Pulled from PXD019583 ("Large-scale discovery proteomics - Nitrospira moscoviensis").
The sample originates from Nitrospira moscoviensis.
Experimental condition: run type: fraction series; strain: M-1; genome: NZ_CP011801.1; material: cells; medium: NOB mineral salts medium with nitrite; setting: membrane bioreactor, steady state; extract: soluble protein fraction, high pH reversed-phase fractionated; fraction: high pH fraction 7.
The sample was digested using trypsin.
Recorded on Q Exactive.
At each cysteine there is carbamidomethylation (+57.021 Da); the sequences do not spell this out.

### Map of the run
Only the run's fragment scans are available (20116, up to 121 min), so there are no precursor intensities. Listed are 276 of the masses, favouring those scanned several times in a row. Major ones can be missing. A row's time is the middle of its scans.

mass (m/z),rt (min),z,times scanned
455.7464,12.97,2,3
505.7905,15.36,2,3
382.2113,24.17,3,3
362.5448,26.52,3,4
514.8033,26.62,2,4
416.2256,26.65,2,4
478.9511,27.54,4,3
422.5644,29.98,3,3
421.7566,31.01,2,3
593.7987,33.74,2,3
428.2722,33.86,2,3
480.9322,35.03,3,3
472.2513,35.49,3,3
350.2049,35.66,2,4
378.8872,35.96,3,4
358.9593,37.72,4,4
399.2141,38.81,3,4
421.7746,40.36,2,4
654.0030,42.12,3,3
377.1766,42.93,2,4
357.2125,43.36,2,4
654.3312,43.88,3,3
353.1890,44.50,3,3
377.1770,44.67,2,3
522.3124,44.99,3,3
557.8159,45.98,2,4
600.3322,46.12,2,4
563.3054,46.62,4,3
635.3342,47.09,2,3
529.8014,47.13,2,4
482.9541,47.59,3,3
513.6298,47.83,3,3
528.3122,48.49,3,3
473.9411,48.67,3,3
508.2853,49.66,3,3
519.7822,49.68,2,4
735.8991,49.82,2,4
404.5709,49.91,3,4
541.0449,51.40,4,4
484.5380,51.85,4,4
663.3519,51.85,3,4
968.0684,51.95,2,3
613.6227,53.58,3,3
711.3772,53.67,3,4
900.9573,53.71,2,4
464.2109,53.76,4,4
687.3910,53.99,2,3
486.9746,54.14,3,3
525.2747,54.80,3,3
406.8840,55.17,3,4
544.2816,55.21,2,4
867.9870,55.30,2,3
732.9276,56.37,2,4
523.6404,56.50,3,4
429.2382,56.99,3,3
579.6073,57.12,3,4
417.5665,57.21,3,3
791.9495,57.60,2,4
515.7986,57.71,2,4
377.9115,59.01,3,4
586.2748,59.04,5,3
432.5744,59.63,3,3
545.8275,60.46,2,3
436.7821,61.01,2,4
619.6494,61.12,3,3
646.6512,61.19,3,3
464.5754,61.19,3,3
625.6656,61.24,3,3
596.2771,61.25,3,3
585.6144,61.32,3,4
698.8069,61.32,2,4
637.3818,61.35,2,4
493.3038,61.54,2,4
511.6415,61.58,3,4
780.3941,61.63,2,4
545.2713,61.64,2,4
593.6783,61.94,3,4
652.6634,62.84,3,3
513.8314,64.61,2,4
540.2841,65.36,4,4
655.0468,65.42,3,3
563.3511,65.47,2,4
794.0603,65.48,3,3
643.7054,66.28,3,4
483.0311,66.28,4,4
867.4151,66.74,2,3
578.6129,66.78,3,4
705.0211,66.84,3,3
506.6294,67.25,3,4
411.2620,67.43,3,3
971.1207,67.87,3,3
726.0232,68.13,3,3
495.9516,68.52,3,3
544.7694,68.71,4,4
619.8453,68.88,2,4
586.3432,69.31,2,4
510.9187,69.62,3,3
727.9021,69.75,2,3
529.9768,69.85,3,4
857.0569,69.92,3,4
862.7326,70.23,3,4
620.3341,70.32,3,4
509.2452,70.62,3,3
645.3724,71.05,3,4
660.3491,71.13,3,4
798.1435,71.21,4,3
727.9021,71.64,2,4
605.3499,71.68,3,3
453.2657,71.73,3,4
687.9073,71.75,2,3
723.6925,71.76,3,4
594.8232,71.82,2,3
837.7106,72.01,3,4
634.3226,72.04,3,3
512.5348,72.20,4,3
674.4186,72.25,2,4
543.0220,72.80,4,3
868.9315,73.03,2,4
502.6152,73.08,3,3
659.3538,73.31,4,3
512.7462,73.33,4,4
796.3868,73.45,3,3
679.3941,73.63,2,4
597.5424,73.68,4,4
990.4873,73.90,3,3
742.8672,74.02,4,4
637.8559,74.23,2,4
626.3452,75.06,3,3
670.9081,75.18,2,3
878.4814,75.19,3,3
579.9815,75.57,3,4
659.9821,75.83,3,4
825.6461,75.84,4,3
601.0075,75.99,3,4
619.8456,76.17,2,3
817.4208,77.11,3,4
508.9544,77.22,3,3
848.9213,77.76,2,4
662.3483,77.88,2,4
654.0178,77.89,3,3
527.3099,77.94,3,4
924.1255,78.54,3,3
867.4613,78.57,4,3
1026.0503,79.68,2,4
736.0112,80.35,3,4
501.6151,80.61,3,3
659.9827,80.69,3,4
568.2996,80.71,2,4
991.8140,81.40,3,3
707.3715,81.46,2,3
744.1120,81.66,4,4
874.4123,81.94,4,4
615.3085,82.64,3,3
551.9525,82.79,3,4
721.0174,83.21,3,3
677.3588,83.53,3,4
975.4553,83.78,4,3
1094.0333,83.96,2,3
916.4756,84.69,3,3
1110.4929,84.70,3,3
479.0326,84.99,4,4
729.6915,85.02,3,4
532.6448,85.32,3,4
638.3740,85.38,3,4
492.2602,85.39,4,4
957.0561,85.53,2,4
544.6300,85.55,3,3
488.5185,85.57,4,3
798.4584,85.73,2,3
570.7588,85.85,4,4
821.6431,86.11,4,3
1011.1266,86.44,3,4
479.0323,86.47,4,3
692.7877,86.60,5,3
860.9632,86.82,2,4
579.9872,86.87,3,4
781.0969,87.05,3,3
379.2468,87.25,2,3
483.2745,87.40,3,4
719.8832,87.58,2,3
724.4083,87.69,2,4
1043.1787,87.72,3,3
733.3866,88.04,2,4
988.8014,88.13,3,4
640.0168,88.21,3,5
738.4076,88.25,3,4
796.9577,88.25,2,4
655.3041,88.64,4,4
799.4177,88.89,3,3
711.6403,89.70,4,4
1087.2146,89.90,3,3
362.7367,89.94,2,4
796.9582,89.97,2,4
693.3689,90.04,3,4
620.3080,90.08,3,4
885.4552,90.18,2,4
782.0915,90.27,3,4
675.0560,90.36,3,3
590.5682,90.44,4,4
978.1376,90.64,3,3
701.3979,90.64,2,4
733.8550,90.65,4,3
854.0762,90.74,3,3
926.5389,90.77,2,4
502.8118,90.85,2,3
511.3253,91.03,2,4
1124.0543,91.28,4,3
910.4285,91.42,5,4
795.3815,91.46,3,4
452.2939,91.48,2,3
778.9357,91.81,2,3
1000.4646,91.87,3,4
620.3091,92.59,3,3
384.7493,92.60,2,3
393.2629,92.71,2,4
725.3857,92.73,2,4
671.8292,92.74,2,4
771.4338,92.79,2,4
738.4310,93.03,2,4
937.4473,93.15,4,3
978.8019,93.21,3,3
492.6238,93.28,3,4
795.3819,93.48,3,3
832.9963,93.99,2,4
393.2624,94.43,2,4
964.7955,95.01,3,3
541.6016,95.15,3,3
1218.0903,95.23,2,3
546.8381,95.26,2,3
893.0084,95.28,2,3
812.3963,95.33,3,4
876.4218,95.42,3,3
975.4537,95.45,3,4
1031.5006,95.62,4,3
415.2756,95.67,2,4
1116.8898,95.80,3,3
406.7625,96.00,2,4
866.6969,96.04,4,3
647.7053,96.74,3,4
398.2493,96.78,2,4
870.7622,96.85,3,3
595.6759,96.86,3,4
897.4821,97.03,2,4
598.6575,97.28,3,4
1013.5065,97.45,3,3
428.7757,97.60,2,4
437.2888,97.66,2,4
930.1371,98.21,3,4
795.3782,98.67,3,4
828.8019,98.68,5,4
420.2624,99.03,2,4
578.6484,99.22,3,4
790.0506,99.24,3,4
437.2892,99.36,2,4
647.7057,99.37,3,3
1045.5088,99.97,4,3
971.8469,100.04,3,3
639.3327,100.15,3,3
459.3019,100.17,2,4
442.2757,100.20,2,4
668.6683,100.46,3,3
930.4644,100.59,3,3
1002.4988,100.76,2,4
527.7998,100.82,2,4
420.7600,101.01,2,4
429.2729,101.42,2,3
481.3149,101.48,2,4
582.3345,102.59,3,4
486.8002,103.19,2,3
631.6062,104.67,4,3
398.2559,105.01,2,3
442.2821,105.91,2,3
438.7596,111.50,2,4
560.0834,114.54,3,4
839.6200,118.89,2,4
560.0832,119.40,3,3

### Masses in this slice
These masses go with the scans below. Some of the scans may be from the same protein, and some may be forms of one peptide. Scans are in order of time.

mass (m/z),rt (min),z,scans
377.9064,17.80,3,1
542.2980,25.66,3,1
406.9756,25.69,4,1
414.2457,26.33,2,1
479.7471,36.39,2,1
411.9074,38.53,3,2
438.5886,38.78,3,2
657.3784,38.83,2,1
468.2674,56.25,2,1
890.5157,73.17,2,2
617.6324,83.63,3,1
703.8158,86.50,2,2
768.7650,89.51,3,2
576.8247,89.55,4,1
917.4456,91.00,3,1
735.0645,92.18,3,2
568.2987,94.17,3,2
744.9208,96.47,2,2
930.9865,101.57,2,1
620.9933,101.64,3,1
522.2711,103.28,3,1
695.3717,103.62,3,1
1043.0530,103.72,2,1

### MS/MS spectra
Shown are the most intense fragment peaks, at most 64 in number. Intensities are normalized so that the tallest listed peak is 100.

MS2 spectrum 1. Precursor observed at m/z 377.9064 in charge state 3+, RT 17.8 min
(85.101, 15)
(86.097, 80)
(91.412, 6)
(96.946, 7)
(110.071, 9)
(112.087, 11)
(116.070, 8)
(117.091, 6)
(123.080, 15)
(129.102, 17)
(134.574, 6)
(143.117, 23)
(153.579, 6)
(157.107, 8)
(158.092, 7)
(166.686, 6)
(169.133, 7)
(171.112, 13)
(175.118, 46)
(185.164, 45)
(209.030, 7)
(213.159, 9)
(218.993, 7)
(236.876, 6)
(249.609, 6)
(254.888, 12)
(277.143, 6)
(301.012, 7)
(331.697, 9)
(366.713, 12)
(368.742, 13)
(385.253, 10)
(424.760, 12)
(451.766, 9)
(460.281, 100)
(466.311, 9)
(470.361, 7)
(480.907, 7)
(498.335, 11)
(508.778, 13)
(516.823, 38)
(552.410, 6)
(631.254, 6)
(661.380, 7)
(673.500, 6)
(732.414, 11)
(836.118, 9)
Shortlist:
  VLAVAHRPLR - confident
Annotated peaks:
(85.101, 15) ?
(86.097, 80) imm L/I
(91.412, 6) ?
(96.946, 7) ?
(110.071, 9) imm H
(112.087, 11) imm R-NH3
(116.070, 8) ?
(117.091, 6) ?
(123.080, 15) ?
(129.102, 17) ?
(134.574, 6) ?
(143.117, 23) int AV-CO
(153.579, 6) ?
(157.107, 8) y1-H2O
(158.092, 7) y1-NH3
(166.686, 6) ?
(169.133, 7) ?
(171.112, 13) int AV
(175.118, 46) y1
(185.164, 45) a2
(209.030, 7) ?
(213.159, 9) b2
(218.993, 7) ?
(236.876, 6) ?
(249.609, 6) ?
(254.888, 12) ?
(277.143, 6) ?
(301.012, 7) ?
(331.697, 9) ?
(366.713, 12) y6-NH3 2+
(368.742, 13) ?
(385.253, 10) y3
(424.760, 12) y7 2+
(451.766, 9) y8-NH3 2+
(460.281, 100) y8 2+
(466.311, 9) ?
(470.361, 7) ?
(480.907, 7) ?
(498.335, 11) ?
(508.778, 13) ?
(516.823, 38) y9 2+
(552.410, 6) ?
(631.254, 6) ?
(661.380, 7) y5-NH3
(673.500, 6) ?
(732.414, 11) ?
(836.118, 9) ?

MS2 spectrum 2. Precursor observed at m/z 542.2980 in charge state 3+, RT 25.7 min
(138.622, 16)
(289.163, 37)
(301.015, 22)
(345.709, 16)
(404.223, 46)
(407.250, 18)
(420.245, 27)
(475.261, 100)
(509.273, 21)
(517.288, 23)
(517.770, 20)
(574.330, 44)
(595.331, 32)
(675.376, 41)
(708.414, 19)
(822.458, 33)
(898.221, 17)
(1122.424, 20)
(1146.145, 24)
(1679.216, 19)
Shortlist:
  RLHTSLNQTVAATGR - confident
Annotated peaks:
(138.622, 16) ?
(289.163, 37) b5-H2O 2+
(301.015, 22) ?
(345.709, 16) b6-H2O 2+
(404.223, 46) y4
(407.250, 18) b3
(420.245, 27) ?
(475.261, 100) y5
(509.273, 21) ?
(517.288, 23) ?
(517.770, 20) b9-NH3 2+
(574.330, 44) y6
(595.331, 32) b5
(675.376, 41) y7
(708.414, 19) b6
(822.458, 33) b7
(898.221, 17) ?
(1122.424, 20) ?
(1146.145, 24) ?
(1679.216, 19) ?

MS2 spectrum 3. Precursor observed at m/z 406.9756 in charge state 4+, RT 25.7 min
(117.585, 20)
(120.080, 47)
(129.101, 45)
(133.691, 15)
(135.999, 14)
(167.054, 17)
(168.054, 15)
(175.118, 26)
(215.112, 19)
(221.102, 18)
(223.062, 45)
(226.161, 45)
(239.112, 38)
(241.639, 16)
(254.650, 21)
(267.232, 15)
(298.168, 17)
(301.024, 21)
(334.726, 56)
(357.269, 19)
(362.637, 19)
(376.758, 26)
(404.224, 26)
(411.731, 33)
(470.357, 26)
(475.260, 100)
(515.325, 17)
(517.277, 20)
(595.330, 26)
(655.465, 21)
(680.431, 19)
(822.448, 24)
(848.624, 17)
The same neutral mass as scan 2, at another charge and at about the same time. Recurring here: scan 2's b5, b7, y4 and y5.
Shortlist:
  RLHTSLNQTVAATGR - probable
Annotated peaks:
(117.585, 20) ?
(120.080, 47) ?
(129.101, 45) ?
(133.691, 15) ?
(135.999, 14) ?
(167.054, 17) ?
(168.054, 15) ?
(175.118, 26) y1
(215.112, 19) y2-NH3
(221.102, 18) ?
(223.062, 45) ?
(226.161, 45) ?
(239.112, 38) ?
(241.639, 16) ?
(254.650, 21) b4 2+
(267.232, 15) ?
(298.168, 17) b5 2+
(301.024, 21) ?
(334.726, 56) ?
(357.269, 19) ?
(362.637, 19) ?
(376.758, 26) ?
(404.224, 26) y4
(411.731, 33) b7 2+
(470.357, 26) ?
(475.260, 100) y5
(515.325, 17) ?
(517.277, 20) b9-H2O 2+
(595.330, 26) b5
(655.465, 21) ?
(680.431, 19) ?
(822.448, 24) b7
(848.624, 17) ?

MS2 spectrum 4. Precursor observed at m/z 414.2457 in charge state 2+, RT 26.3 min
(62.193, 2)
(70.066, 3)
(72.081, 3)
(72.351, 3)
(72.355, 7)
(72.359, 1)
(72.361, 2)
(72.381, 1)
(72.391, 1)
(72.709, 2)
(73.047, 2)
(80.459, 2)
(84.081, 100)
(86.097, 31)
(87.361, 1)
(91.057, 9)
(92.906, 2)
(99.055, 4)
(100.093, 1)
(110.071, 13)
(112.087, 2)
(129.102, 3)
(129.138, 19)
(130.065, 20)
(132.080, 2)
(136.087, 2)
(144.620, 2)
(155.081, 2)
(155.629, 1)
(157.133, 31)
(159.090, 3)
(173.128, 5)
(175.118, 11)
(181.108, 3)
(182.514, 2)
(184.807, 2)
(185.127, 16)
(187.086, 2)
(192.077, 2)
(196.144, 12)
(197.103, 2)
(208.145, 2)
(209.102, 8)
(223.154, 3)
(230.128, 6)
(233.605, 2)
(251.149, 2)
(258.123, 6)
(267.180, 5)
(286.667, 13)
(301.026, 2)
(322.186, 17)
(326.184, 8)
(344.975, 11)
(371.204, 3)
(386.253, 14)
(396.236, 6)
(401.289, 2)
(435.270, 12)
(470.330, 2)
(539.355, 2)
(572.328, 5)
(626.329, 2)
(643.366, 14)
Shortlist:
  AIAHLFR - confident
Annotated peaks:
(62.193, 2) ?
(70.066, 3) ?
(72.081, 3) ?
(72.351, 3) ?
(72.355, 7) ?
(72.359, 1) ?
(72.361, 2) ?
(72.381, 1) ?
(72.391, 1) ?
(72.709, 2) ?
(73.047, 2) ?
(80.459, 2) ?
(84.081, 100) ?
(86.097, 31) imm L/I
(87.361, 1) ?
(91.057, 9) ?
(92.906, 2) ?
(99.055, 4) ?
(100.093, 1) ?
(110.071, 13) imm H
(112.087, 2) imm R-NH3
(129.102, 3) ?
(129.138, 19) ?
(130.065, 20) ?
(132.080, 2) ?
(136.087, 2) ?
(144.620, 2) ?
(155.081, 2) ?
(155.629, 1) ?
(157.133, 31) a2
(159.090, 3) ?
(173.128, 5) ?
(175.118, 11) y1
(181.108, 3) ?
(182.514, 2) ?
(184.807, 2) ?
(185.127, 16) b2
(187.086, 2) ?
(192.077, 2) ?
(196.144, 12) ?
(197.103, 2) ?
(208.145, 2) ?
(209.102, 8) ?
(223.154, 3) ?
(230.128, 6) ?
(233.605, 2) ?
(251.149, 2) ?
(258.123, 6) ?
(267.180, 5) ?
(286.667, 13) y4 2+
(301.026, 2) ?
(322.186, 17) y2
(326.184, 8) ?
(344.975, 11) ?
(371.204, 3) ?
(386.253, 14) ?
(396.236, 6) ?
(401.289, 2) ?
(435.270, 12) y3
(470.330, 2) ?
(539.355, 2) ?
(572.328, 5) y4
(626.329, 2) ?
(643.366, 14) y5

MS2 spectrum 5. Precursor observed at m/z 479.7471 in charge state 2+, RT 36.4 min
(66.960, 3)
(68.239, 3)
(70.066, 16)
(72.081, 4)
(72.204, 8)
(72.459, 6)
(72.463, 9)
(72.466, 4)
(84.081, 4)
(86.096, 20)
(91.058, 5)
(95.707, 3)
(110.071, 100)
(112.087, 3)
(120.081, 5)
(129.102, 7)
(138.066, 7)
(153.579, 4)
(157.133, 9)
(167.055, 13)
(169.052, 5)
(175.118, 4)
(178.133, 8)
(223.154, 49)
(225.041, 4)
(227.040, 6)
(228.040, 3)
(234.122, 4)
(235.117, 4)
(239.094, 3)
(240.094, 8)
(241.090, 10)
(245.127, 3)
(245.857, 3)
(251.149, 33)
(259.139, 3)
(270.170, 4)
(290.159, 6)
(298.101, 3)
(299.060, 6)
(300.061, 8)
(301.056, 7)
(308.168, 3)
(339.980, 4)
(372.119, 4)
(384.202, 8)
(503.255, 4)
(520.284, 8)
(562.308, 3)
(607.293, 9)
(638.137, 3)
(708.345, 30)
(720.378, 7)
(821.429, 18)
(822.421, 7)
Shortlist:
  HLGMPFRT - confident
Annotated peaks:
(66.960, 3) ?
(68.239, 3) ?
(70.066, 16) imm P
(72.081, 4) ?
(72.204, 8) ?
(72.459, 6) ?
(72.463, 9) ?
(72.466, 4) ?
(84.081, 4) ?
(86.096, 20) imm L/I
(91.058, 5) ?
(95.707, 3) ?
(110.071, 100) imm H
(112.087, 3) imm R-NH3
(120.081, 5) imm F
(129.102, 7) ?
(138.066, 7) ?
(153.579, 4) ?
(157.133, 9) ?
(167.055, 13) ?
(169.052, 5) ?
(175.118, 4) ?
(178.133, 8) ?
(223.154, 49) a2
(225.041, 4) ?
(227.040, 6) ?
(228.040, 3) ?
(234.122, 4) ?
(235.117, 4) ?
(239.094, 3) ?
(240.094, 8) ?
(241.090, 10) ?
(245.127, 3) int PF
(245.857, 3) ?
(251.149, 33) b2
(259.139, 3) y2-NH3
(270.170, 4) ?
(290.159, 6) b3-H2O
(298.101, 3) ?
(299.060, 6) ?
(300.061, 8) ?
(301.056, 7) ?
(308.168, 3) b3
(339.980, 4) ?
(372.119, 4) ?
(384.202, 8) ?
(503.255, 4) y4-NH3
(520.284, 8) y4
(562.308, 3) ?
(607.293, 9) ?
(638.137, 3) ?
(708.345, 30) y6
(720.378, 7) ?
(821.429, 18) y7
(822.421, 7) ?

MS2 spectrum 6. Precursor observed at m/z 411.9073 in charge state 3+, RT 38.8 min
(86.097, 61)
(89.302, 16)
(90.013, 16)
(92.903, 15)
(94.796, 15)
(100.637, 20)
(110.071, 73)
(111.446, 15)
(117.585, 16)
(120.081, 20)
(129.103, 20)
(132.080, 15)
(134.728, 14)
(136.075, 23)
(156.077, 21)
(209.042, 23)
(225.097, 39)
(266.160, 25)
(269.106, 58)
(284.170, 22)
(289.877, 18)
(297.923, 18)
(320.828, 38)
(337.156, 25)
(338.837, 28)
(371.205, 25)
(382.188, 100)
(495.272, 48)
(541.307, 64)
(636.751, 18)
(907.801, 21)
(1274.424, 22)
Shortlist:
  MHLIVVGLSHK - confident
Annotated peaks:
(86.097, 61) imm L/I
(89.302, 16) ?
(90.013, 16) ?
(92.903, 15) ?
(94.796, 15) ?
(100.637, 20) ?
(110.071, 73) imm H
(111.446, 15) ?
(117.585, 16) ?
(120.081, 20) ?
(129.103, 20) y1-H2O
(132.080, 15) ?
(134.728, 14) ?
(136.075, 23) ?
(156.077, 21) ?
(209.042, 23) ?
(225.097, 39) int SH
(266.160, 25) y2-H2O
(269.106, 58) b2
(284.170, 22) y2
(289.877, 18) ?
(297.923, 18) ?
(320.828, 38) ?
(337.156, 25) ?
(338.837, 28) ?
(371.205, 25) y3
(382.188, 100) b3
(495.272, 48) b4
(541.307, 64) y5
(636.751, 18) ?
(907.801, 21) ?
(1274.424, 22) ?

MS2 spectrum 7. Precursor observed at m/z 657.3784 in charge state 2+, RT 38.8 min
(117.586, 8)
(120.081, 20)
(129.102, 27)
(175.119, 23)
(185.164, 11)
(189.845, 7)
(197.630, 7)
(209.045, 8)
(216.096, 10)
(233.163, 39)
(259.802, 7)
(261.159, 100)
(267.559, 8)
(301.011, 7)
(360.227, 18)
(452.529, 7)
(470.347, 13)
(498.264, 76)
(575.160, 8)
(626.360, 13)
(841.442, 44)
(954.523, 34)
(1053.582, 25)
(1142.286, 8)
Shortlist:
  FLVLSQKPPER - confident
Annotated peaks:
(117.586, 8) ?
(120.081, 20) imm F
(129.102, 27) ?
(175.119, 23) y1
(185.164, 11) ?
(189.845, 7) ?
(197.630, 7) ?
(209.045, 8) ?
(216.096, 10) int SQ
(233.163, 39) a2
(259.802, 7) ?
(261.159, 100) b2
(267.559, 8) ?
(301.011, 7) ?
(360.227, 18) b3
(452.529, 7) ?
(470.347, 13) ?
(498.264, 76) y4
(575.160, 8) ?
(626.360, 13) y5
(841.442, 44) y7
(954.523, 34) ?
(1053.582, 25) ?
(1142.286, 8) ?

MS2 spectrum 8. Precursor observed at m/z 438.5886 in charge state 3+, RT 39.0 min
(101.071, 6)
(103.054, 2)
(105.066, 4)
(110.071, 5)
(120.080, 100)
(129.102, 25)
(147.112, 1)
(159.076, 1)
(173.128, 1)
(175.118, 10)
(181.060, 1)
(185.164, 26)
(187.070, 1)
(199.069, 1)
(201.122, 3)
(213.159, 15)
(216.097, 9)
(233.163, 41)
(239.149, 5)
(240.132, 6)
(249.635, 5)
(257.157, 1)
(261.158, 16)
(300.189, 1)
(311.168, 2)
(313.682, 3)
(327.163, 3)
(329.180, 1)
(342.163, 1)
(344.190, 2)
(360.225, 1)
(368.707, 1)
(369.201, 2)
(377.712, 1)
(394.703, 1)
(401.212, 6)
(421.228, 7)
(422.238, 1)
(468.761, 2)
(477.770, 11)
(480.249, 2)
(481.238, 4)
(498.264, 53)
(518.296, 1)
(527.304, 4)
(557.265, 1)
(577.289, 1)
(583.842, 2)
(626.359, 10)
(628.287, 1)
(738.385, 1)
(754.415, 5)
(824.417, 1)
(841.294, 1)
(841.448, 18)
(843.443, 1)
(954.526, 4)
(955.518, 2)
The same neutral mass as scan 7, in a different charge state and at about the same time. The peaks in common include that scan's b2, b3, y1, y4, y5 and y7.
Shortlist:
  FLVLSQKPPER - confident
Annotated peaks:
(101.071, 6) imm Q
(103.054, 2) ?
(105.066, 4) ?
(110.071, 5) ?
(120.080, 100) imm F
(129.102, 25) ?
(147.112, 1) ?
(159.076, 1) ?
(173.128, 1) int LS-CO
(175.118, 10) y1
(181.060, 1) ?
(185.164, 26) int LV-CO
(187.070, 1) ?
(199.069, 1) ?
(201.122, 3) int LS
(213.159, 15) int LV
(216.097, 9) int SQ
(233.163, 41) a2
(239.149, 5) ?
(240.132, 6) ?
(249.635, 5) y4 2+
(257.157, 1) int QK
(261.158, 16) b2
(300.189, 1) int VLS
(311.168, 2) int LSQ-H2O
(313.682, 3) y5 2+
(327.163, 3) ?
(329.180, 1) int LSQ
(342.163, 1) ?
(344.190, 2) int SQK
(360.225, 1) b3
(368.707, 1) y6-H2O 2+
(369.201, 2) y6-NH3 2+
(377.712, 1) y6 2+
(394.703, 1) ?
(401.212, 6) y3
(421.228, 7) y7 2+
(422.238, 1) ?
(468.761, 2) y8-H2O 2+
(477.770, 11) y8 2+
(480.249, 2) y4-H2O
(481.238, 4) y4-NH3
(498.264, 53) y4
(518.296, 1) y9-H2O 2+
(527.304, 4) y9 2+
(557.265, 1) ?
(577.289, 1) ?
(583.842, 2) y10 2+
(626.359, 10) y5
(628.287, 1) ?
(738.385, 1) ?
(754.415, 5) y6
(824.417, 1) y7-NH3
(841.294, 1) ?
(841.448, 18) y7
(843.443, 1) ?
(954.526, 4) y8
(955.518, 2) ?

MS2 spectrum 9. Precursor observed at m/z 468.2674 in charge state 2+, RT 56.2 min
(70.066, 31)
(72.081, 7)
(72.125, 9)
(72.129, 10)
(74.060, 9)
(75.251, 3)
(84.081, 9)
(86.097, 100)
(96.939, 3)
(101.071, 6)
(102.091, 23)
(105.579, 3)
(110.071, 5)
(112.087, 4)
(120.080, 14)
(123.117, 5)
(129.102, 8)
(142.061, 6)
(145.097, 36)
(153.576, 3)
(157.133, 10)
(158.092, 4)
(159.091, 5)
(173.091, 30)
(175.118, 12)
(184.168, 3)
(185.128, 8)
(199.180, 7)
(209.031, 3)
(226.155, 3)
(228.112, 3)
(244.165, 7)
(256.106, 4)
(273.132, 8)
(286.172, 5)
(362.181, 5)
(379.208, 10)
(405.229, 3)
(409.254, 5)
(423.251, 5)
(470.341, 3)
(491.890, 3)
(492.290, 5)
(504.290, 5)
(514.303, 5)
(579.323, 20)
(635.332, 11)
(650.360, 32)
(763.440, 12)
Shortlist:
  TAIASIFGR - confident
Annotated peaks:
(70.066, 31) ?
(72.081, 7) ?
(72.125, 9) ?
(72.129, 10) ?
(74.060, 9) a1
(75.251, 3) ?
(84.081, 9) ?
(86.097, 100) imm L/I
(96.939, 3) ?
(101.071, 6) ?
(102.091, 23) ?
(105.579, 3) ?
(110.071, 5) ?
(112.087, 4) imm R-NH3
(120.080, 14) imm F
(123.117, 5) ?
(129.102, 8) ?
(142.061, 6) ?
(145.097, 36) a2
(153.576, 3) ?
(157.133, 10) int AI-CO
(158.092, 4) y1-NH3
(159.091, 5) ?
(173.091, 30) b2
(175.118, 12) y1
(184.168, 3) ?
(185.128, 8) int AI
(199.180, 7) ?
(209.031, 3) ?
(226.155, 3) ?
(228.112, 3) ?
(244.165, 7) ?
(256.106, 4) ?
(273.132, 8) ?
(286.172, 5) b3
(362.181, 5) y3-NH3
(379.208, 10) y3
(405.229, 3) ?
(409.254, 5) ?
(423.251, 5) ?
(470.341, 3) ?
(491.890, 3) ?
(492.290, 5) y4
(504.290, 5) ?
(514.303, 5) ?
(579.323, 20) y5
(635.332, 11) ?
(650.360, 32) y6
(763.440, 12) y7

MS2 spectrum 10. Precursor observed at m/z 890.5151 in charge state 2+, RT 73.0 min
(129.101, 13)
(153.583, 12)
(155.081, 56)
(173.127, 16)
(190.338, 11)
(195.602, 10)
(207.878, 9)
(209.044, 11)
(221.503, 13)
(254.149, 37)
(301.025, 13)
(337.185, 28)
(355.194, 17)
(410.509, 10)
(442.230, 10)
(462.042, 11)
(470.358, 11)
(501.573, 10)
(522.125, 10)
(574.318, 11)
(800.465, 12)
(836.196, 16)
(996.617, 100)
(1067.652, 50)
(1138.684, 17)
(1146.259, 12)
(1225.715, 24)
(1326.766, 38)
Shortlist:
  TVPGVTSAAPVILQTAVR - probable
Annotated peaks:
(129.101, 13) ?
(153.583, 12) ?
(155.081, 56) int PG
(173.127, 16) a2
(190.338, 11) ?
(195.602, 10) ?
(207.878, 9) ?
(209.044, 11) ?
(221.503, 13) ?
(254.149, 37) int VPG
(301.025, 13) ?
(337.185, 28) b4-H2O
(355.194, 17) b4
(410.509, 10) ?
(442.230, 10) int PGVTS
(462.042, 11) ?
(470.358, 11) ?
(501.573, 10) ?
(522.125, 10) ?
(574.318, 11) y5
(800.465, 12) ?
(836.196, 16) ?
(996.617, 100) y9
(1067.652, 50) y10
(1138.684, 17) y11
(1146.259, 12) ?
(1225.715, 24) y12
(1326.766, 38) y13

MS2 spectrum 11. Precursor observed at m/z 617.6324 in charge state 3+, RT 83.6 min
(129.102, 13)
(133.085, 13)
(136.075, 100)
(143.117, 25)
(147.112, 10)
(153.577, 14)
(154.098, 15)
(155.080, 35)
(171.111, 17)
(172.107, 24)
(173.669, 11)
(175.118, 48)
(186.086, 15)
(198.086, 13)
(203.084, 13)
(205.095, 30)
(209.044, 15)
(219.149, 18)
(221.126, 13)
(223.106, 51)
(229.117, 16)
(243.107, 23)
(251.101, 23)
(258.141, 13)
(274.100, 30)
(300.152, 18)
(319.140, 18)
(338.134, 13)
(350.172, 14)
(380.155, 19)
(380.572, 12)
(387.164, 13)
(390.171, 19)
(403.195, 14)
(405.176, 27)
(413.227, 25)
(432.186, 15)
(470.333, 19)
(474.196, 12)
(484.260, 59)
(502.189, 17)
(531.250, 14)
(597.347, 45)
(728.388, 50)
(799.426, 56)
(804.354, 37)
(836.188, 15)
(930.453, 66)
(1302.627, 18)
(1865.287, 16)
Shortlist:
  QASYVASDVMAMLAHTR - confident
Annotated peaks:
(129.102, 13) ?
(133.085, 13) ?
(136.075, 100) imm Y
(143.117, 25) int VA-CO
(147.112, 10) ?
(153.577, 14) ?
(154.098, 15) ?
(155.080, 35) ?
(171.111, 17) int VA
(172.107, 24) a2
(173.669, 11) ?
(175.118, 48) y1
(186.086, 15) ?
(198.086, 13) ?
(203.084, 13) int MA
(205.095, 30) ?
(209.044, 15) ?
(219.149, 18) ?
(221.126, 13) ?
(223.106, 51) int SY-CO
(229.117, 16) ?
(243.107, 23) ?
(251.101, 23) int SY
(258.141, 13) ?
(274.100, 30) ?
(300.152, 18) ?
(319.140, 18) ?
(338.134, 13) ?
(350.172, 14) int SYV
(380.155, 19) ?
(380.572, 12) ?
(387.164, 13) ?
(390.171, 19) ?
(403.195, 14) ?
(405.176, 27) ?
(413.227, 25) y3
(432.186, 15) b4-H2O
(470.333, 19) ?
(474.196, 12) ?
(484.260, 59) y4
(502.189, 17) ?
(531.250, 14) b5-H2O
(597.347, 45) y5
(728.388, 50) y6
(799.426, 56) y7
(804.354, 37) b8-H2O
(836.188, 15) ?
(930.453, 66) y8
(1302.627, 18) y12
(1865.287, 16) ?

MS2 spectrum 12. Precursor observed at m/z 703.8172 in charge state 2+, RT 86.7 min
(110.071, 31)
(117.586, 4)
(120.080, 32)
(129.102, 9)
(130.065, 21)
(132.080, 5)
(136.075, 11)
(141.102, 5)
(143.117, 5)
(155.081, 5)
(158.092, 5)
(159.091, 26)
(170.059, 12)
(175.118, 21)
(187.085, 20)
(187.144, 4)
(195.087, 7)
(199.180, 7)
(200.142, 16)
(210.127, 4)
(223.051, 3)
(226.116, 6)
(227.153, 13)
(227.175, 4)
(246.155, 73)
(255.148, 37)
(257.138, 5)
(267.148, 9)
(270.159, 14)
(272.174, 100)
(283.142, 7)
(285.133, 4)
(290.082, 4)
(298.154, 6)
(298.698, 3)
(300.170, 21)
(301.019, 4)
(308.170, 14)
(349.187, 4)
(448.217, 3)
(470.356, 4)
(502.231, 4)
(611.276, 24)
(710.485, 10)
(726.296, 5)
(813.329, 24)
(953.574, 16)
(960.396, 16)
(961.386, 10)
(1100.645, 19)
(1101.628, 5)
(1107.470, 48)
Shortlist:
  WIFFSDYSDAR - confident
Annotated peaks:
(110.071, 31) ?
(117.586, 4) ?
(120.080, 32) imm F
(129.102, 9) ?
(130.065, 21) ?
(132.080, 5) ?
(136.075, 11) imm Y
(141.102, 5) ?
(143.117, 5) ?
(155.081, 5) ?
(158.092, 5) y1-NH3
(159.091, 26) imm W
(170.059, 12) ?
(175.118, 21) y1
(187.085, 20) ?
(187.144, 4) ?
(195.087, 7) ?
(199.180, 7) ?
(200.142, 16) ?
(210.127, 4) ?
(223.051, 3) ?
(226.116, 6) ?
(227.153, 13) ?
(227.175, 4) ?
(246.155, 73) y2
(255.148, 37) ?
(257.138, 5) ?
(267.148, 9) ?
(270.159, 14) ?
(272.174, 100) a2
(283.142, 7) ?
(285.133, 4) ?
(290.082, 4) ?
(298.154, 6) ?
(298.698, 3) ?
(300.170, 21) b2
(301.019, 4) ?
(308.170, 14) ?
(349.187, 4) ?
(448.217, 3) y4
(470.356, 4) ?
(502.231, 4) ?
(611.276, 24) y5
(710.485, 10) ?
(726.296, 5) y6
(813.329, 24) y7
(953.574, 16) ?
(960.396, 16) y8
(961.386, 10) ?
(1100.645, 19) ?
(1101.628, 5) ?
(1107.470, 48) y9

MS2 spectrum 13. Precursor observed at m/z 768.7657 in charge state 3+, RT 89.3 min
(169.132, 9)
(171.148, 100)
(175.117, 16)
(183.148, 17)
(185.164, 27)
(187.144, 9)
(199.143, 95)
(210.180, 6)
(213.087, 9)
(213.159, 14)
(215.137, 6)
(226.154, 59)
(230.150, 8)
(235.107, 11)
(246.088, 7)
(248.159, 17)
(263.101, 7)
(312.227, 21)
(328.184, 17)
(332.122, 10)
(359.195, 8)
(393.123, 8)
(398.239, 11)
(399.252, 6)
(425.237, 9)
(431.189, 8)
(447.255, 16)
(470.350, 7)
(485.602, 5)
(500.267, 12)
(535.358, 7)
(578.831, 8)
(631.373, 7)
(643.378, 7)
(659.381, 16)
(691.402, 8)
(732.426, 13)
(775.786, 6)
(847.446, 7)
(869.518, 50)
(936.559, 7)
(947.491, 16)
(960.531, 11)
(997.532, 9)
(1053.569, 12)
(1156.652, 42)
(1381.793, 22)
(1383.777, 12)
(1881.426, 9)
Shortlist:
  VVIVDFSYPKPVLDTLAAQTK - confident
Annotated peaks:
(169.132, 9) ?
(171.148, 100) a2
(175.117, 16) ?
(183.148, 17) ?
(185.164, 27) int VI-CO
(187.144, 9) int TL-CO
(199.143, 95) b2
(210.180, 6) ?
(213.087, 9) ?
(213.159, 14) int VI
(215.137, 6) int TL
(226.154, 59) int PK
(230.150, 8) y2-H2O
(235.107, 11) int FS
(246.088, 7) ?
(248.159, 17) y2
(263.101, 7) int DF
(312.227, 21) b3
(328.184, 17) int IVD
(332.122, 10) ?
(359.195, 8) y3-NH3
(393.123, 8) ?
(398.239, 11) ?
(399.252, 6) ?
(425.237, 9) int PVLD
(431.189, 8) ?
(447.255, 16) y4
(470.350, 7) ?
(485.602, 5) ?
(500.267, 12) ?
(535.358, 7) int PKPVL
(578.831, 8) y11 2+
(631.373, 7) y6
(643.378, 7) ?
(659.381, 16) ?
(691.402, 8) y13 2+
(732.426, 13) y7
(775.786, 6) ?
(847.446, 7) y8
(869.518, 50) ?
(936.559, 7) ?
(947.491, 16) y17 2+
(960.531, 11) y9
(997.532, 9) ?
(1053.569, 12) y19 2+
(1156.652, 42) y11
(1381.793, 22) y13
(1383.777, 12) ?
(1881.426, 9) ?

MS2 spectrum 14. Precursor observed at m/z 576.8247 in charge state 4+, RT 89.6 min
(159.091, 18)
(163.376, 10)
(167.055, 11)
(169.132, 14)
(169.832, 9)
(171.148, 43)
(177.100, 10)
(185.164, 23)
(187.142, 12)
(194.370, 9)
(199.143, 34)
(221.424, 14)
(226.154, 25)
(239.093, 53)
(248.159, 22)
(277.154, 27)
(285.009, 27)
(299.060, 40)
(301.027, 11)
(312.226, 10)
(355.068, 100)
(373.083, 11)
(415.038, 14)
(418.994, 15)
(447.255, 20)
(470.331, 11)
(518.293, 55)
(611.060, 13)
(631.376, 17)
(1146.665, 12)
The same neutral mass as scan 13, in a different charge state and at about the same time. Shared peaks include that scan's b2, b3, y2, y4 and y6.
Shortlist:
  VVIVDFSYPKPVLDTLAAQTK - probable
Annotated peaks:
(159.091, 18) ?
(163.376, 10) ?
(167.055, 11) ?
(169.132, 14) ?
(169.832, 9) ?
(171.148, 43) a2
(177.100, 10) ?
(185.164, 23) ?
(187.142, 12) ?
(194.370, 9) ?
(199.143, 34) b2
(221.424, 14) ?
(226.154, 25) ?
(239.093, 53) ?
(248.159, 22) y2
(277.154, 27) ?
(285.009, 27) ?
(299.060, 40) ?
(301.027, 11) ?
(312.226, 10) b3
(355.068, 100) ?
(373.083, 11) ?
(415.038, 14) ?
(418.994, 15) ?
(447.255, 20) y4
(470.331, 11) ?
(518.293, 55) y5
(611.060, 13) ?
(631.376, 17) y6
(1146.665, 12) ?

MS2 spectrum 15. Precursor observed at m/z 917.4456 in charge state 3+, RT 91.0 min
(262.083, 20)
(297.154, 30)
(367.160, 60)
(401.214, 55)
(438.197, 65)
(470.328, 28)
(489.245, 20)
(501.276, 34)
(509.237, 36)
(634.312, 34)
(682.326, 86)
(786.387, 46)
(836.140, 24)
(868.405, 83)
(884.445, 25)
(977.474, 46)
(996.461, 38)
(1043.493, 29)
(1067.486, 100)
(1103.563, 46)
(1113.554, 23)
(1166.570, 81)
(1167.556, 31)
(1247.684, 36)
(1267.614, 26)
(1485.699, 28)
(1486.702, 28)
Shortlist:
  (pyro)-QTPGAAPWHALTAEAVVAQWGSHPER - probable
Annotated peaks:
(262.083, 20) ?
(297.154, 30) int PGAA
(367.160, 60) b4
(401.214, 55) y3
(438.197, 65) b5
(470.328, 28) ?
(489.245, 20) ?
(501.276, 34) ?
(509.237, 36) b6
(634.312, 34) b13-H2O 2+
(682.326, 86) y6
(786.387, 46) ?
(836.140, 24) ?
(868.405, 83) y7
(884.445, 25) ?
(977.474, 46) ?
(996.461, 38) y8
(1043.493, 29) ?
(1067.486, 100) ?
(1103.563, 46) ?
(1113.554, 23) b11
(1166.570, 81) y10
(1167.556, 31) ?
(1247.684, 36) ?
(1267.614, 26) b13-H2O
(1485.699, 28) b15
(1486.702, 28) b15 13C

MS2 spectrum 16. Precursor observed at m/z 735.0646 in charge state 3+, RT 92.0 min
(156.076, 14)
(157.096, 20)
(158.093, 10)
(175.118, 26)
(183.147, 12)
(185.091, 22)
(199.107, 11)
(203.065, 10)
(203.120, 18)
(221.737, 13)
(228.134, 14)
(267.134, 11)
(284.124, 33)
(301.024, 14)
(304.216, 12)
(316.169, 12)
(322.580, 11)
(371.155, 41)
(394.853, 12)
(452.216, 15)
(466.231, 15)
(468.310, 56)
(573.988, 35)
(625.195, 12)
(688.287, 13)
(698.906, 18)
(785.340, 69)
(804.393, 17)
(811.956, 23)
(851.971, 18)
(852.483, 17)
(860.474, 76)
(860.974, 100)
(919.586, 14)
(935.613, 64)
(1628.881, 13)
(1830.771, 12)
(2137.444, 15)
Shortlist:
  SPGELPPEQAFDPIALLRPR - probable
Annotated peaks:
(156.076, 14) ?
(157.096, 20) a2
(158.093, 10) y1-NH3
(175.118, 26) y1
(183.147, 12) ?
(185.091, 22) b2
(199.107, 11) ?
(203.065, 10) ?
(203.120, 18) ?
(221.737, 13) ?
(228.134, 14) ?
(267.134, 11) ?
(284.124, 33) int PGE
(301.024, 14) ?
(304.216, 12) ?
(316.169, 12) ?
(322.580, 11) ?
(371.155, 41) b4
(394.853, 12) ?
(452.216, 15) int PPEQ
(466.231, 15) b5-H2O
(468.310, 56) y8 2+
(573.988, 35) ?
(625.195, 12) ?
(688.287, 13) int PEQAFD
(698.906, 18) y12 2+
(785.340, 69) ?
(804.393, 17) ?
(811.956, 23) y14 2+
(851.971, 18) y15-NH3 2+
(852.483, 17) ?
(860.474, 76) y15 2+
(860.974, 100) y15 2+ 13C
(919.586, 14) ?
(935.613, 64) y8
(1628.881, 13) ?
(1830.771, 12) ?
(2137.444, 15) ?

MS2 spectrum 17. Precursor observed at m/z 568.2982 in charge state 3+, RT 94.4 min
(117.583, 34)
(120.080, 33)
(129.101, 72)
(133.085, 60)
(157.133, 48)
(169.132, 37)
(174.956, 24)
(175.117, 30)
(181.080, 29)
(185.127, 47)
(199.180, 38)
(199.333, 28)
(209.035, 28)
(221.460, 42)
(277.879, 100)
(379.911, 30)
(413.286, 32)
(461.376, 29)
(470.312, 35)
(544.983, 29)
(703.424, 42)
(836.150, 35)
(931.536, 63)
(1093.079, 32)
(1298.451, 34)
Shortlist: unknown

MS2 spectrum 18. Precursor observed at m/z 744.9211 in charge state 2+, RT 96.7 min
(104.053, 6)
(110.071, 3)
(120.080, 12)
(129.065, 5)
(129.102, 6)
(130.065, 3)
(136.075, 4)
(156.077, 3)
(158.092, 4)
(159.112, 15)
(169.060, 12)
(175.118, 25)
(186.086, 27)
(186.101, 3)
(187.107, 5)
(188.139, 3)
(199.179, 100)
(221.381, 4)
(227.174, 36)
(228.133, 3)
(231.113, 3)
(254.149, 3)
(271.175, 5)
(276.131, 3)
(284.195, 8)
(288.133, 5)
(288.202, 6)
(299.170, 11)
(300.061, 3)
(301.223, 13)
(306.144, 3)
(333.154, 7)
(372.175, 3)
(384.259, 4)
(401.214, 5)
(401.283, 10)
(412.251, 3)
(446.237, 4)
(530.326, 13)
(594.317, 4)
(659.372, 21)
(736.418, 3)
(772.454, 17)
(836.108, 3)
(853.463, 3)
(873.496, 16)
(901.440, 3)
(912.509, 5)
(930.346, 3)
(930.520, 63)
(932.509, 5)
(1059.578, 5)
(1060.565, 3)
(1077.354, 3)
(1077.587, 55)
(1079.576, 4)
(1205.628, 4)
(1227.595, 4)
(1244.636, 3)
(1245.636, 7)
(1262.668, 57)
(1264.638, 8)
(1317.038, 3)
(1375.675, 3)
Shortlist:
  LIGQFGTIEELLR - confident
Annotated peaks:
(104.053, 6) ?
(110.071, 3) ?
(120.080, 12) imm F
(129.065, 5) ?
(129.102, 6) ?
(130.065, 3) ?
(136.075, 4) ?
(156.077, 3) ?
(158.092, 4) y1-NH3
(159.112, 15) ?
(169.060, 12) ?
(175.118, 25) y1
(186.086, 27) int GQ
(186.101, 3) ?
(187.107, 5) ?
(188.139, 3) ?
(199.179, 100) a2
(221.381, 4) ?
(227.174, 36) b2
(228.133, 3) ?
(231.113, 3) ?
(254.149, 3) ?
(271.175, 5) y2-NH3
(276.131, 3) int QF
(284.195, 8) b3
(288.133, 5) int FGT-H2O
(288.202, 6) y2
(299.170, 11) int IGQ
(300.061, 3) ?
(301.223, 13) ?
(306.144, 3) int FGT
(333.154, 7) int GQF
(372.175, 3) int IEE
(384.259, 4) y3-NH3
(401.214, 5) ?
(401.283, 10) y3
(412.251, 3) b4
(446.237, 4) int IGQF
(530.326, 13) y4
(594.317, 4) y10-H2O 2+
(659.372, 21) y5
(736.418, 3) ?
(772.454, 17) y6
(836.108, 3) ?
(853.463, 3) ?
(873.496, 16) y7
(901.440, 3) ?
(912.509, 5) y8-H2O
(930.346, 3) ?
(930.520, 63) y8
(932.509, 5) ?
(1059.578, 5) y9-H2O
(1060.565, 3) y9-NH3
(1077.354, 3) ?
(1077.587, 55) y9
(1079.576, 4) ?
(1205.628, 4) ?
(1227.595, 4) ?
(1244.636, 3) ?
(1245.636, 7) y11-NH3
(1262.668, 57) y11
(1264.638, 8) ?
(1317.038, 3) ?
(1375.675, 3) ?

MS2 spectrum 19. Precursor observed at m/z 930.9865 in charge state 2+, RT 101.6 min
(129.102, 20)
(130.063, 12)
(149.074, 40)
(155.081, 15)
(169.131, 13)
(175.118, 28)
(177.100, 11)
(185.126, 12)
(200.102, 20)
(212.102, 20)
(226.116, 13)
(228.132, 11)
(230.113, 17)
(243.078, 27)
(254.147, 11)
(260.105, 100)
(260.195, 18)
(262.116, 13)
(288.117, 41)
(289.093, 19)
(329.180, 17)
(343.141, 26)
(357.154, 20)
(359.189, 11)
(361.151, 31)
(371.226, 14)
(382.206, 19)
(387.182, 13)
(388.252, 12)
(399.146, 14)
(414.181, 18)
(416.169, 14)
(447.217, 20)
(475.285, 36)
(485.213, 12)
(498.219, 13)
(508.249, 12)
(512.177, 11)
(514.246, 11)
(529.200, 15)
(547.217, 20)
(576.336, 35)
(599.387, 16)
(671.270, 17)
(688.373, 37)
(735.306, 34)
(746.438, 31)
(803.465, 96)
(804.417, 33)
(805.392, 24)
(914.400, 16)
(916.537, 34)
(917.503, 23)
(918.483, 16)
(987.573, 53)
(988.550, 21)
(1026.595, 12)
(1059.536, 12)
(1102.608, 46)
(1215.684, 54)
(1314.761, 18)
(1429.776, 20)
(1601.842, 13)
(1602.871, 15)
Shortlist:
  MQTADVLDAIGGLTSQLK - confident
Annotated peaks:
(129.102, 20) y1-H2O
(130.063, 12) ?
(149.074, 40) ?
(155.081, 15) ?
(169.131, 13) ?
(175.118, 28) ?
(177.100, 11) ?
(185.126, 12) int AI
(200.102, 20) ?
(212.102, 20) int QT-H2O
(226.116, 13) ?
(228.132, 11) int IGG
(230.113, 17) int QT
(243.078, 27) b2-NH3
(254.147, 11) ?
(260.105, 100) b2
(260.195, 18) y2
(262.116, 13) ?
(288.117, 41) int TAD
(289.093, 19) ?
(329.180, 17) int SQL
(343.141, 26) b3-H2O
(357.154, 20) ?
(359.189, 11) int GLTS
(361.151, 31) b3
(371.226, 14) y3-NH3
(382.206, 19) ?
(387.182, 13) int TADV
(388.252, 12) y3
(399.146, 14) ?
(414.181, 18) b4-H2O
(416.169, 14) ?
(447.217, 20) ?
(475.285, 36) y4
(485.213, 12) ?
(498.219, 13) ?
(508.249, 12) ?
(512.177, 11) ?
(514.246, 11) ?
(529.200, 15) b5-H2O
(547.217, 20) b5
(576.336, 35) y5
(599.387, 16) ?
(671.270, 17) ?
(688.373, 37) ?
(735.306, 34) ?
(746.438, 31) y7
(803.465, 96) y8
(804.417, 33) ?
(805.392, 24) ?
(914.400, 16) ?
(916.537, 34) y9
(917.503, 23) ?
(918.483, 16) ?
(987.573, 53) y10
(988.550, 21) ?
(1026.595, 12) ?
(1059.536, 12) ?
(1102.608, 46) y11
(1215.684, 54) y12
(1314.761, 18) y13
(1429.776, 20) y14
(1601.842, 13) y16
(1602.871, 15) ?

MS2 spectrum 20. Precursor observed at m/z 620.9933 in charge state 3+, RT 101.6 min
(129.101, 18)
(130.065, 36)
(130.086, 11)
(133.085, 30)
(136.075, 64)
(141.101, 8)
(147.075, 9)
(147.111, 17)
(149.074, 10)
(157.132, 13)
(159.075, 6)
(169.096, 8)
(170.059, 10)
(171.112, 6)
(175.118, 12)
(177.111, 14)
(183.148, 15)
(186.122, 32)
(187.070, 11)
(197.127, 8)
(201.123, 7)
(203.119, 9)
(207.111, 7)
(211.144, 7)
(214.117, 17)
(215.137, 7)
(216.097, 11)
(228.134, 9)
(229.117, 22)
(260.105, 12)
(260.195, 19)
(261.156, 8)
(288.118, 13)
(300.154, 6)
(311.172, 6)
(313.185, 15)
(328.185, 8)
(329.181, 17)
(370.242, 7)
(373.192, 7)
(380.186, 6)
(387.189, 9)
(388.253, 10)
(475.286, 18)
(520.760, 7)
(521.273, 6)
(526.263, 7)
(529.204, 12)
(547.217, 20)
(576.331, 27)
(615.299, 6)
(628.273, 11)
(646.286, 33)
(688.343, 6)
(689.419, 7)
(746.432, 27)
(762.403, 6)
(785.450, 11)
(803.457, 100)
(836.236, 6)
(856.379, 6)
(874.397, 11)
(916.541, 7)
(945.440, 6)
The same neutral mass as scan 19, at another charge and at about the same time. The peaks in common include that scan's b5, y2, y3, y4, y5, y7, y8 and y9.
Shortlist:
  MQTADVLDAIGGLTSQLK - confident
Annotated peaks:
(129.101, 18) y1-H2O
(130.065, 36) ?
(130.086, 11) y1-NH3
(133.085, 30) ?
(136.075, 64) ?
(141.101, 8) ?
(147.075, 9) ?
(147.111, 17) y1
(149.074, 10) ?
(157.132, 13) ?
(159.075, 6) ?
(169.096, 8) ?
(170.059, 10) ?
(171.112, 6) ?
(175.118, 12) ?
(177.111, 14) ?
(183.148, 15) ?
(186.122, 32) ?
(187.070, 11) ?
(197.127, 8) ?
(201.123, 7) ?
(203.119, 9) ?
(207.111, 7) ?
(211.144, 7) ?
(214.117, 17) ?
(215.137, 7) ?
(216.097, 11) ?
(228.134, 9) int IGG
(229.117, 22) ?
(260.105, 12) b2
(260.195, 19) y2
(261.156, 8) ?
(288.118, 13) int TAD
(300.154, 6) int LDA
(311.172, 6) int SQL-H2O
(313.185, 15) ?
(328.185, 8) int DVL
(329.181, 17) int SQL
(370.242, 7) y3-H2O
(373.192, 7) ?
(380.186, 6) ?
(387.189, 9) int TADV
(388.253, 10) y3
(475.286, 18) y4
(520.760, 7) ?
(521.273, 6) ?
(526.263, 7) ?
(529.204, 12) b5-H2O
(547.217, 20) b5
(576.331, 27) y5
(615.299, 6) ?
(628.273, 11) b6-H2O
(646.286, 33) b6
(688.343, 6) ?
(689.419, 7) y6
(746.432, 27) y7
(762.403, 6) ?
(785.450, 11) y8-H2O
(803.457, 100) y8
(836.236, 6) ?
(856.379, 6) b8-H2O
(874.397, 11) b8
(916.541, 7) y9
(945.440, 6) b9

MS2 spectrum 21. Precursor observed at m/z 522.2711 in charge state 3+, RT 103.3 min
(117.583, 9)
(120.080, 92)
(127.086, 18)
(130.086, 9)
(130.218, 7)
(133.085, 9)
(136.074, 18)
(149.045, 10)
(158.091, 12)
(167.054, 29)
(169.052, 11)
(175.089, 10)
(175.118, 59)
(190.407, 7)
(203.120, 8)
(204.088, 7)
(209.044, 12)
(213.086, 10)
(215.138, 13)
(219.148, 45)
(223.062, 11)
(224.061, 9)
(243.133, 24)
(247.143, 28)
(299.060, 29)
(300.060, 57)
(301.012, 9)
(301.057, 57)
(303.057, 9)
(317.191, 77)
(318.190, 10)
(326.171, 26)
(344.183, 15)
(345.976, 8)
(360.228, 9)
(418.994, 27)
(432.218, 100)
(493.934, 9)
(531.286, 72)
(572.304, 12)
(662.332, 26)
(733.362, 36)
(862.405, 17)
Shortlist:
  FVLETLEAMVDAAR - confident
Annotated peaks:
(117.583, 9) ?
(120.080, 92) imm F
(127.086, 18) ?
(130.086, 9) ?
(130.218, 7) ?
(133.085, 9) ?
(136.074, 18) ?
(149.045, 10) ?
(158.091, 12) y1-NH3
(167.054, 29) ?
(169.052, 11) ?
(175.089, 10) ?
(175.118, 59) y1
(190.407, 7) ?
(203.120, 8) ?
(204.088, 7) ?
(209.044, 12) ?
(213.086, 10) ?
(215.138, 13) int TL
(219.148, 45) a2
(223.062, 11) ?
(224.061, 9) ?
(243.133, 24) int LE
(247.143, 28) b2
(299.060, 29) ?
(300.060, 57) ?
(301.012, 9) ?
(301.057, 57) ?
(303.057, 9) ?
(317.191, 77) y3
(318.190, 10) ?
(326.171, 26) int LET-H2O
(344.183, 15) int LET
(345.976, 8) ?
(360.228, 9) b3
(418.994, 27) ?
(432.218, 100) y4
(493.934, 9) ?
(531.286, 72) y5
(572.304, 12) b5-H2O
(662.332, 26) y6
(733.362, 36) y7
(862.405, 17) y8

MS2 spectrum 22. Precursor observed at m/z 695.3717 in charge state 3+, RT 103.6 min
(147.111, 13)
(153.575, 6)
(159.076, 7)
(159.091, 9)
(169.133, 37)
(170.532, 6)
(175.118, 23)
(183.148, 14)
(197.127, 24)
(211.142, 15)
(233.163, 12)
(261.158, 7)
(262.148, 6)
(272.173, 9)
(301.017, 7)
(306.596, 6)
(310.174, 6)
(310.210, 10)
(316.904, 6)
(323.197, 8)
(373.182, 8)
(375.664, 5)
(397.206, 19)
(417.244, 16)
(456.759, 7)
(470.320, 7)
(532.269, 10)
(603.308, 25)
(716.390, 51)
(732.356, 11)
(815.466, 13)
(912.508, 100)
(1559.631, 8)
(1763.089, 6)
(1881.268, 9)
Shortlist:
  LFQDVEMPLVPVLADIER - confident
Annotated peaks:
(147.111, 13) ?
(153.575, 6) ?
(159.076, 7) ?
(159.091, 9) ?
(169.133, 37) int VP-CO
(170.532, 6) ?
(175.118, 23) y1
(183.148, 14) int PL-CO
(197.127, 24) int VP
(211.142, 15) int PL
(233.163, 12) a2
(261.158, 7) b2
(262.148, 6) ?
(272.173, 9) ?
(301.017, 7) ?
(306.596, 6) ?
(310.174, 6) ?
(310.210, 10) int PLV
(316.904, 6) ?
(323.197, 8) ?
(373.182, 8) ?
(375.664, 5) ?
(397.206, 19) ?
(417.244, 16) y3
(456.759, 7) y8 2+
(470.320, 7) ?
(532.269, 10) y4
(603.308, 25) b5
(716.390, 51) y6
(732.356, 11) b6
(815.466, 13) y7
(912.508, 100) y8
(1559.631, 8) ?
(1763.089, 6) ?
(1881.268, 9) ?

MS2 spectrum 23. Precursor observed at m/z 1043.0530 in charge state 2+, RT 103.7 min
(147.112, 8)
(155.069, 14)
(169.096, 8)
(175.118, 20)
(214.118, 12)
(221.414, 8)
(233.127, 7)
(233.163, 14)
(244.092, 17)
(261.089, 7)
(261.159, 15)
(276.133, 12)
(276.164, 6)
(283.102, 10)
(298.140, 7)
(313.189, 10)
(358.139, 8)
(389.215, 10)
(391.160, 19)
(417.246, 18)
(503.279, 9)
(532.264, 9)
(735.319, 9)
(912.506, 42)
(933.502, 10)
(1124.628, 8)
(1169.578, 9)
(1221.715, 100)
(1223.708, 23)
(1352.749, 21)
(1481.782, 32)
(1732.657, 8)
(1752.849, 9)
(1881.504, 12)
Shortlist:
  LFQDVEMPLVPVLADIER as its M+1 isotope - confident
Annotated peaks:
(147.112, 8) ?
(155.069, 14) ?
(169.096, 8) ?
(175.118, 20) y1
(214.118, 12) ?
(221.414, 8) ?
(233.127, 7) ?
(233.163, 14) a2
(244.092, 17) int QD
(261.089, 7) int EM
(261.159, 15) b2
(276.133, 12) int FQ
(276.164, 6) ?
(283.102, 10) ?
(298.140, 7) ?
(313.189, 10) ?
(358.139, 8) int EMP
(389.215, 10) b3
(391.160, 19) int FQD
(417.246, 18) y3
(503.279, 9) ?
(532.264, 9) y4
(735.319, 9) ?
(912.506, 42) y8
(933.502, 10) ?
(1124.628, 8) ?
(1169.578, 9) ?
(1221.715, 100) y11
(1223.708, 23) ?
(1352.749, 21) y12
(1481.782, 32) b13
(1732.657, 8) ?
(1752.849, 9) ?
(1881.504, 12) ?

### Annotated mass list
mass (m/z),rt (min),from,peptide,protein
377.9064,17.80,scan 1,VLAVAHRPLR,yloB
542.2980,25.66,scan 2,RLHTSLNQTVAATGR,polA
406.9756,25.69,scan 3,RLHTSLNQTVAATGR,polA
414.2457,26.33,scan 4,AIAHLFR,hemA
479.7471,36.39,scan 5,HLGMPFRT,rplE
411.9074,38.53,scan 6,MHLIVVGLSHK,hemA
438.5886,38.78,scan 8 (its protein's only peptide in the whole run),FLVLSQKPPER,pheA (rests on one peptide)
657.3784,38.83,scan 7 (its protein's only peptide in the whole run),FLVLSQKPPER,pheA (rests on one peptide)
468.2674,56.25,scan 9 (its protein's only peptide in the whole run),TAIASIFGR,Class I SAM-dependent methyltransferase (A0A0K2G7R4) (rests on one peptide)
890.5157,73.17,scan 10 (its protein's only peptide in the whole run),TVPGVTSAAPVILQTAVR,"Putative ABC transporter, permease component (A0A0K2G8X3) (rests on one peptide)"
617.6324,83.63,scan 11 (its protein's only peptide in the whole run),QASYVASDVMAMLAHTR,glmS (rests on one peptide)
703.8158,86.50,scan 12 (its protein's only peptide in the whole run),WIFFSDYSDAR,merP (rests on one peptide)
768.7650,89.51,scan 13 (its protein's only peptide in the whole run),VVIVDFSYPKPVLDTLAAQTK,DHHA1 domain-containing protein (A0A0K2GI92) (rests on one peptide)
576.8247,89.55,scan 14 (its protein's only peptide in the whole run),VVIVDFSYPKPVLDTLAAQTK,DHHA1 domain-containing protein (A0A0K2GI92) (rests on one peptide)
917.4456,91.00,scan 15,(pyro)-QTPGAAPWHALTAEAVVAQWGSHPER,yloB
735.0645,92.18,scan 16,SPGELPPEQAFDPIALLRPR,nemA
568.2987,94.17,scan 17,unlabelled,-
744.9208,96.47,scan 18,LIGQFGTIEELLR,polA
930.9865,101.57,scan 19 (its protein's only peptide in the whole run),MQTADVLDAIGGLTSQLK,Uncharacterized protein (A0A0K2G6Z0) (rests on one peptide)
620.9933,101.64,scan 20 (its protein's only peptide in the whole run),MQTADVLDAIGGLTSQLK,Uncharacterized protein (A0A0K2G6Z0) (rests on one peptide)
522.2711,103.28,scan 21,FVLETLEAMVDAAR,nemA
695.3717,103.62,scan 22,LFQDVEMPLVPVLADIER,polA
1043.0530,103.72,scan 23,LFQDVEMPLVPVLADIER as its M+1 isotope,polA

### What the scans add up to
- Scans 1 and 15: 2 peptides of Calcium-transporting ATPase (yloB, A0A0K2GI47). These scans cover residues 7-32 and 530-539 of its 924 residues.
- Scans 2, 3, 18, 22 and 23: 3 peptides of DNA polymerase I (polA, A0A0K2GIU7). These scans cover residues 199-211, 472-489 and 600-614 of its 878 residues.
- Scans 4 and 6: 2 peptides of Glutamyl-tRNA reductase (hemA, A0A0K2GC53). These scans cover residues 1-11 and 97-103 of its 460 residues.
- Scans 16 and 21: 2 peptides of N-ethylmaleimide reductase (nemA, A0A0K2G676). These scans cover residues 209-222 and 269-288 of its 363 residues.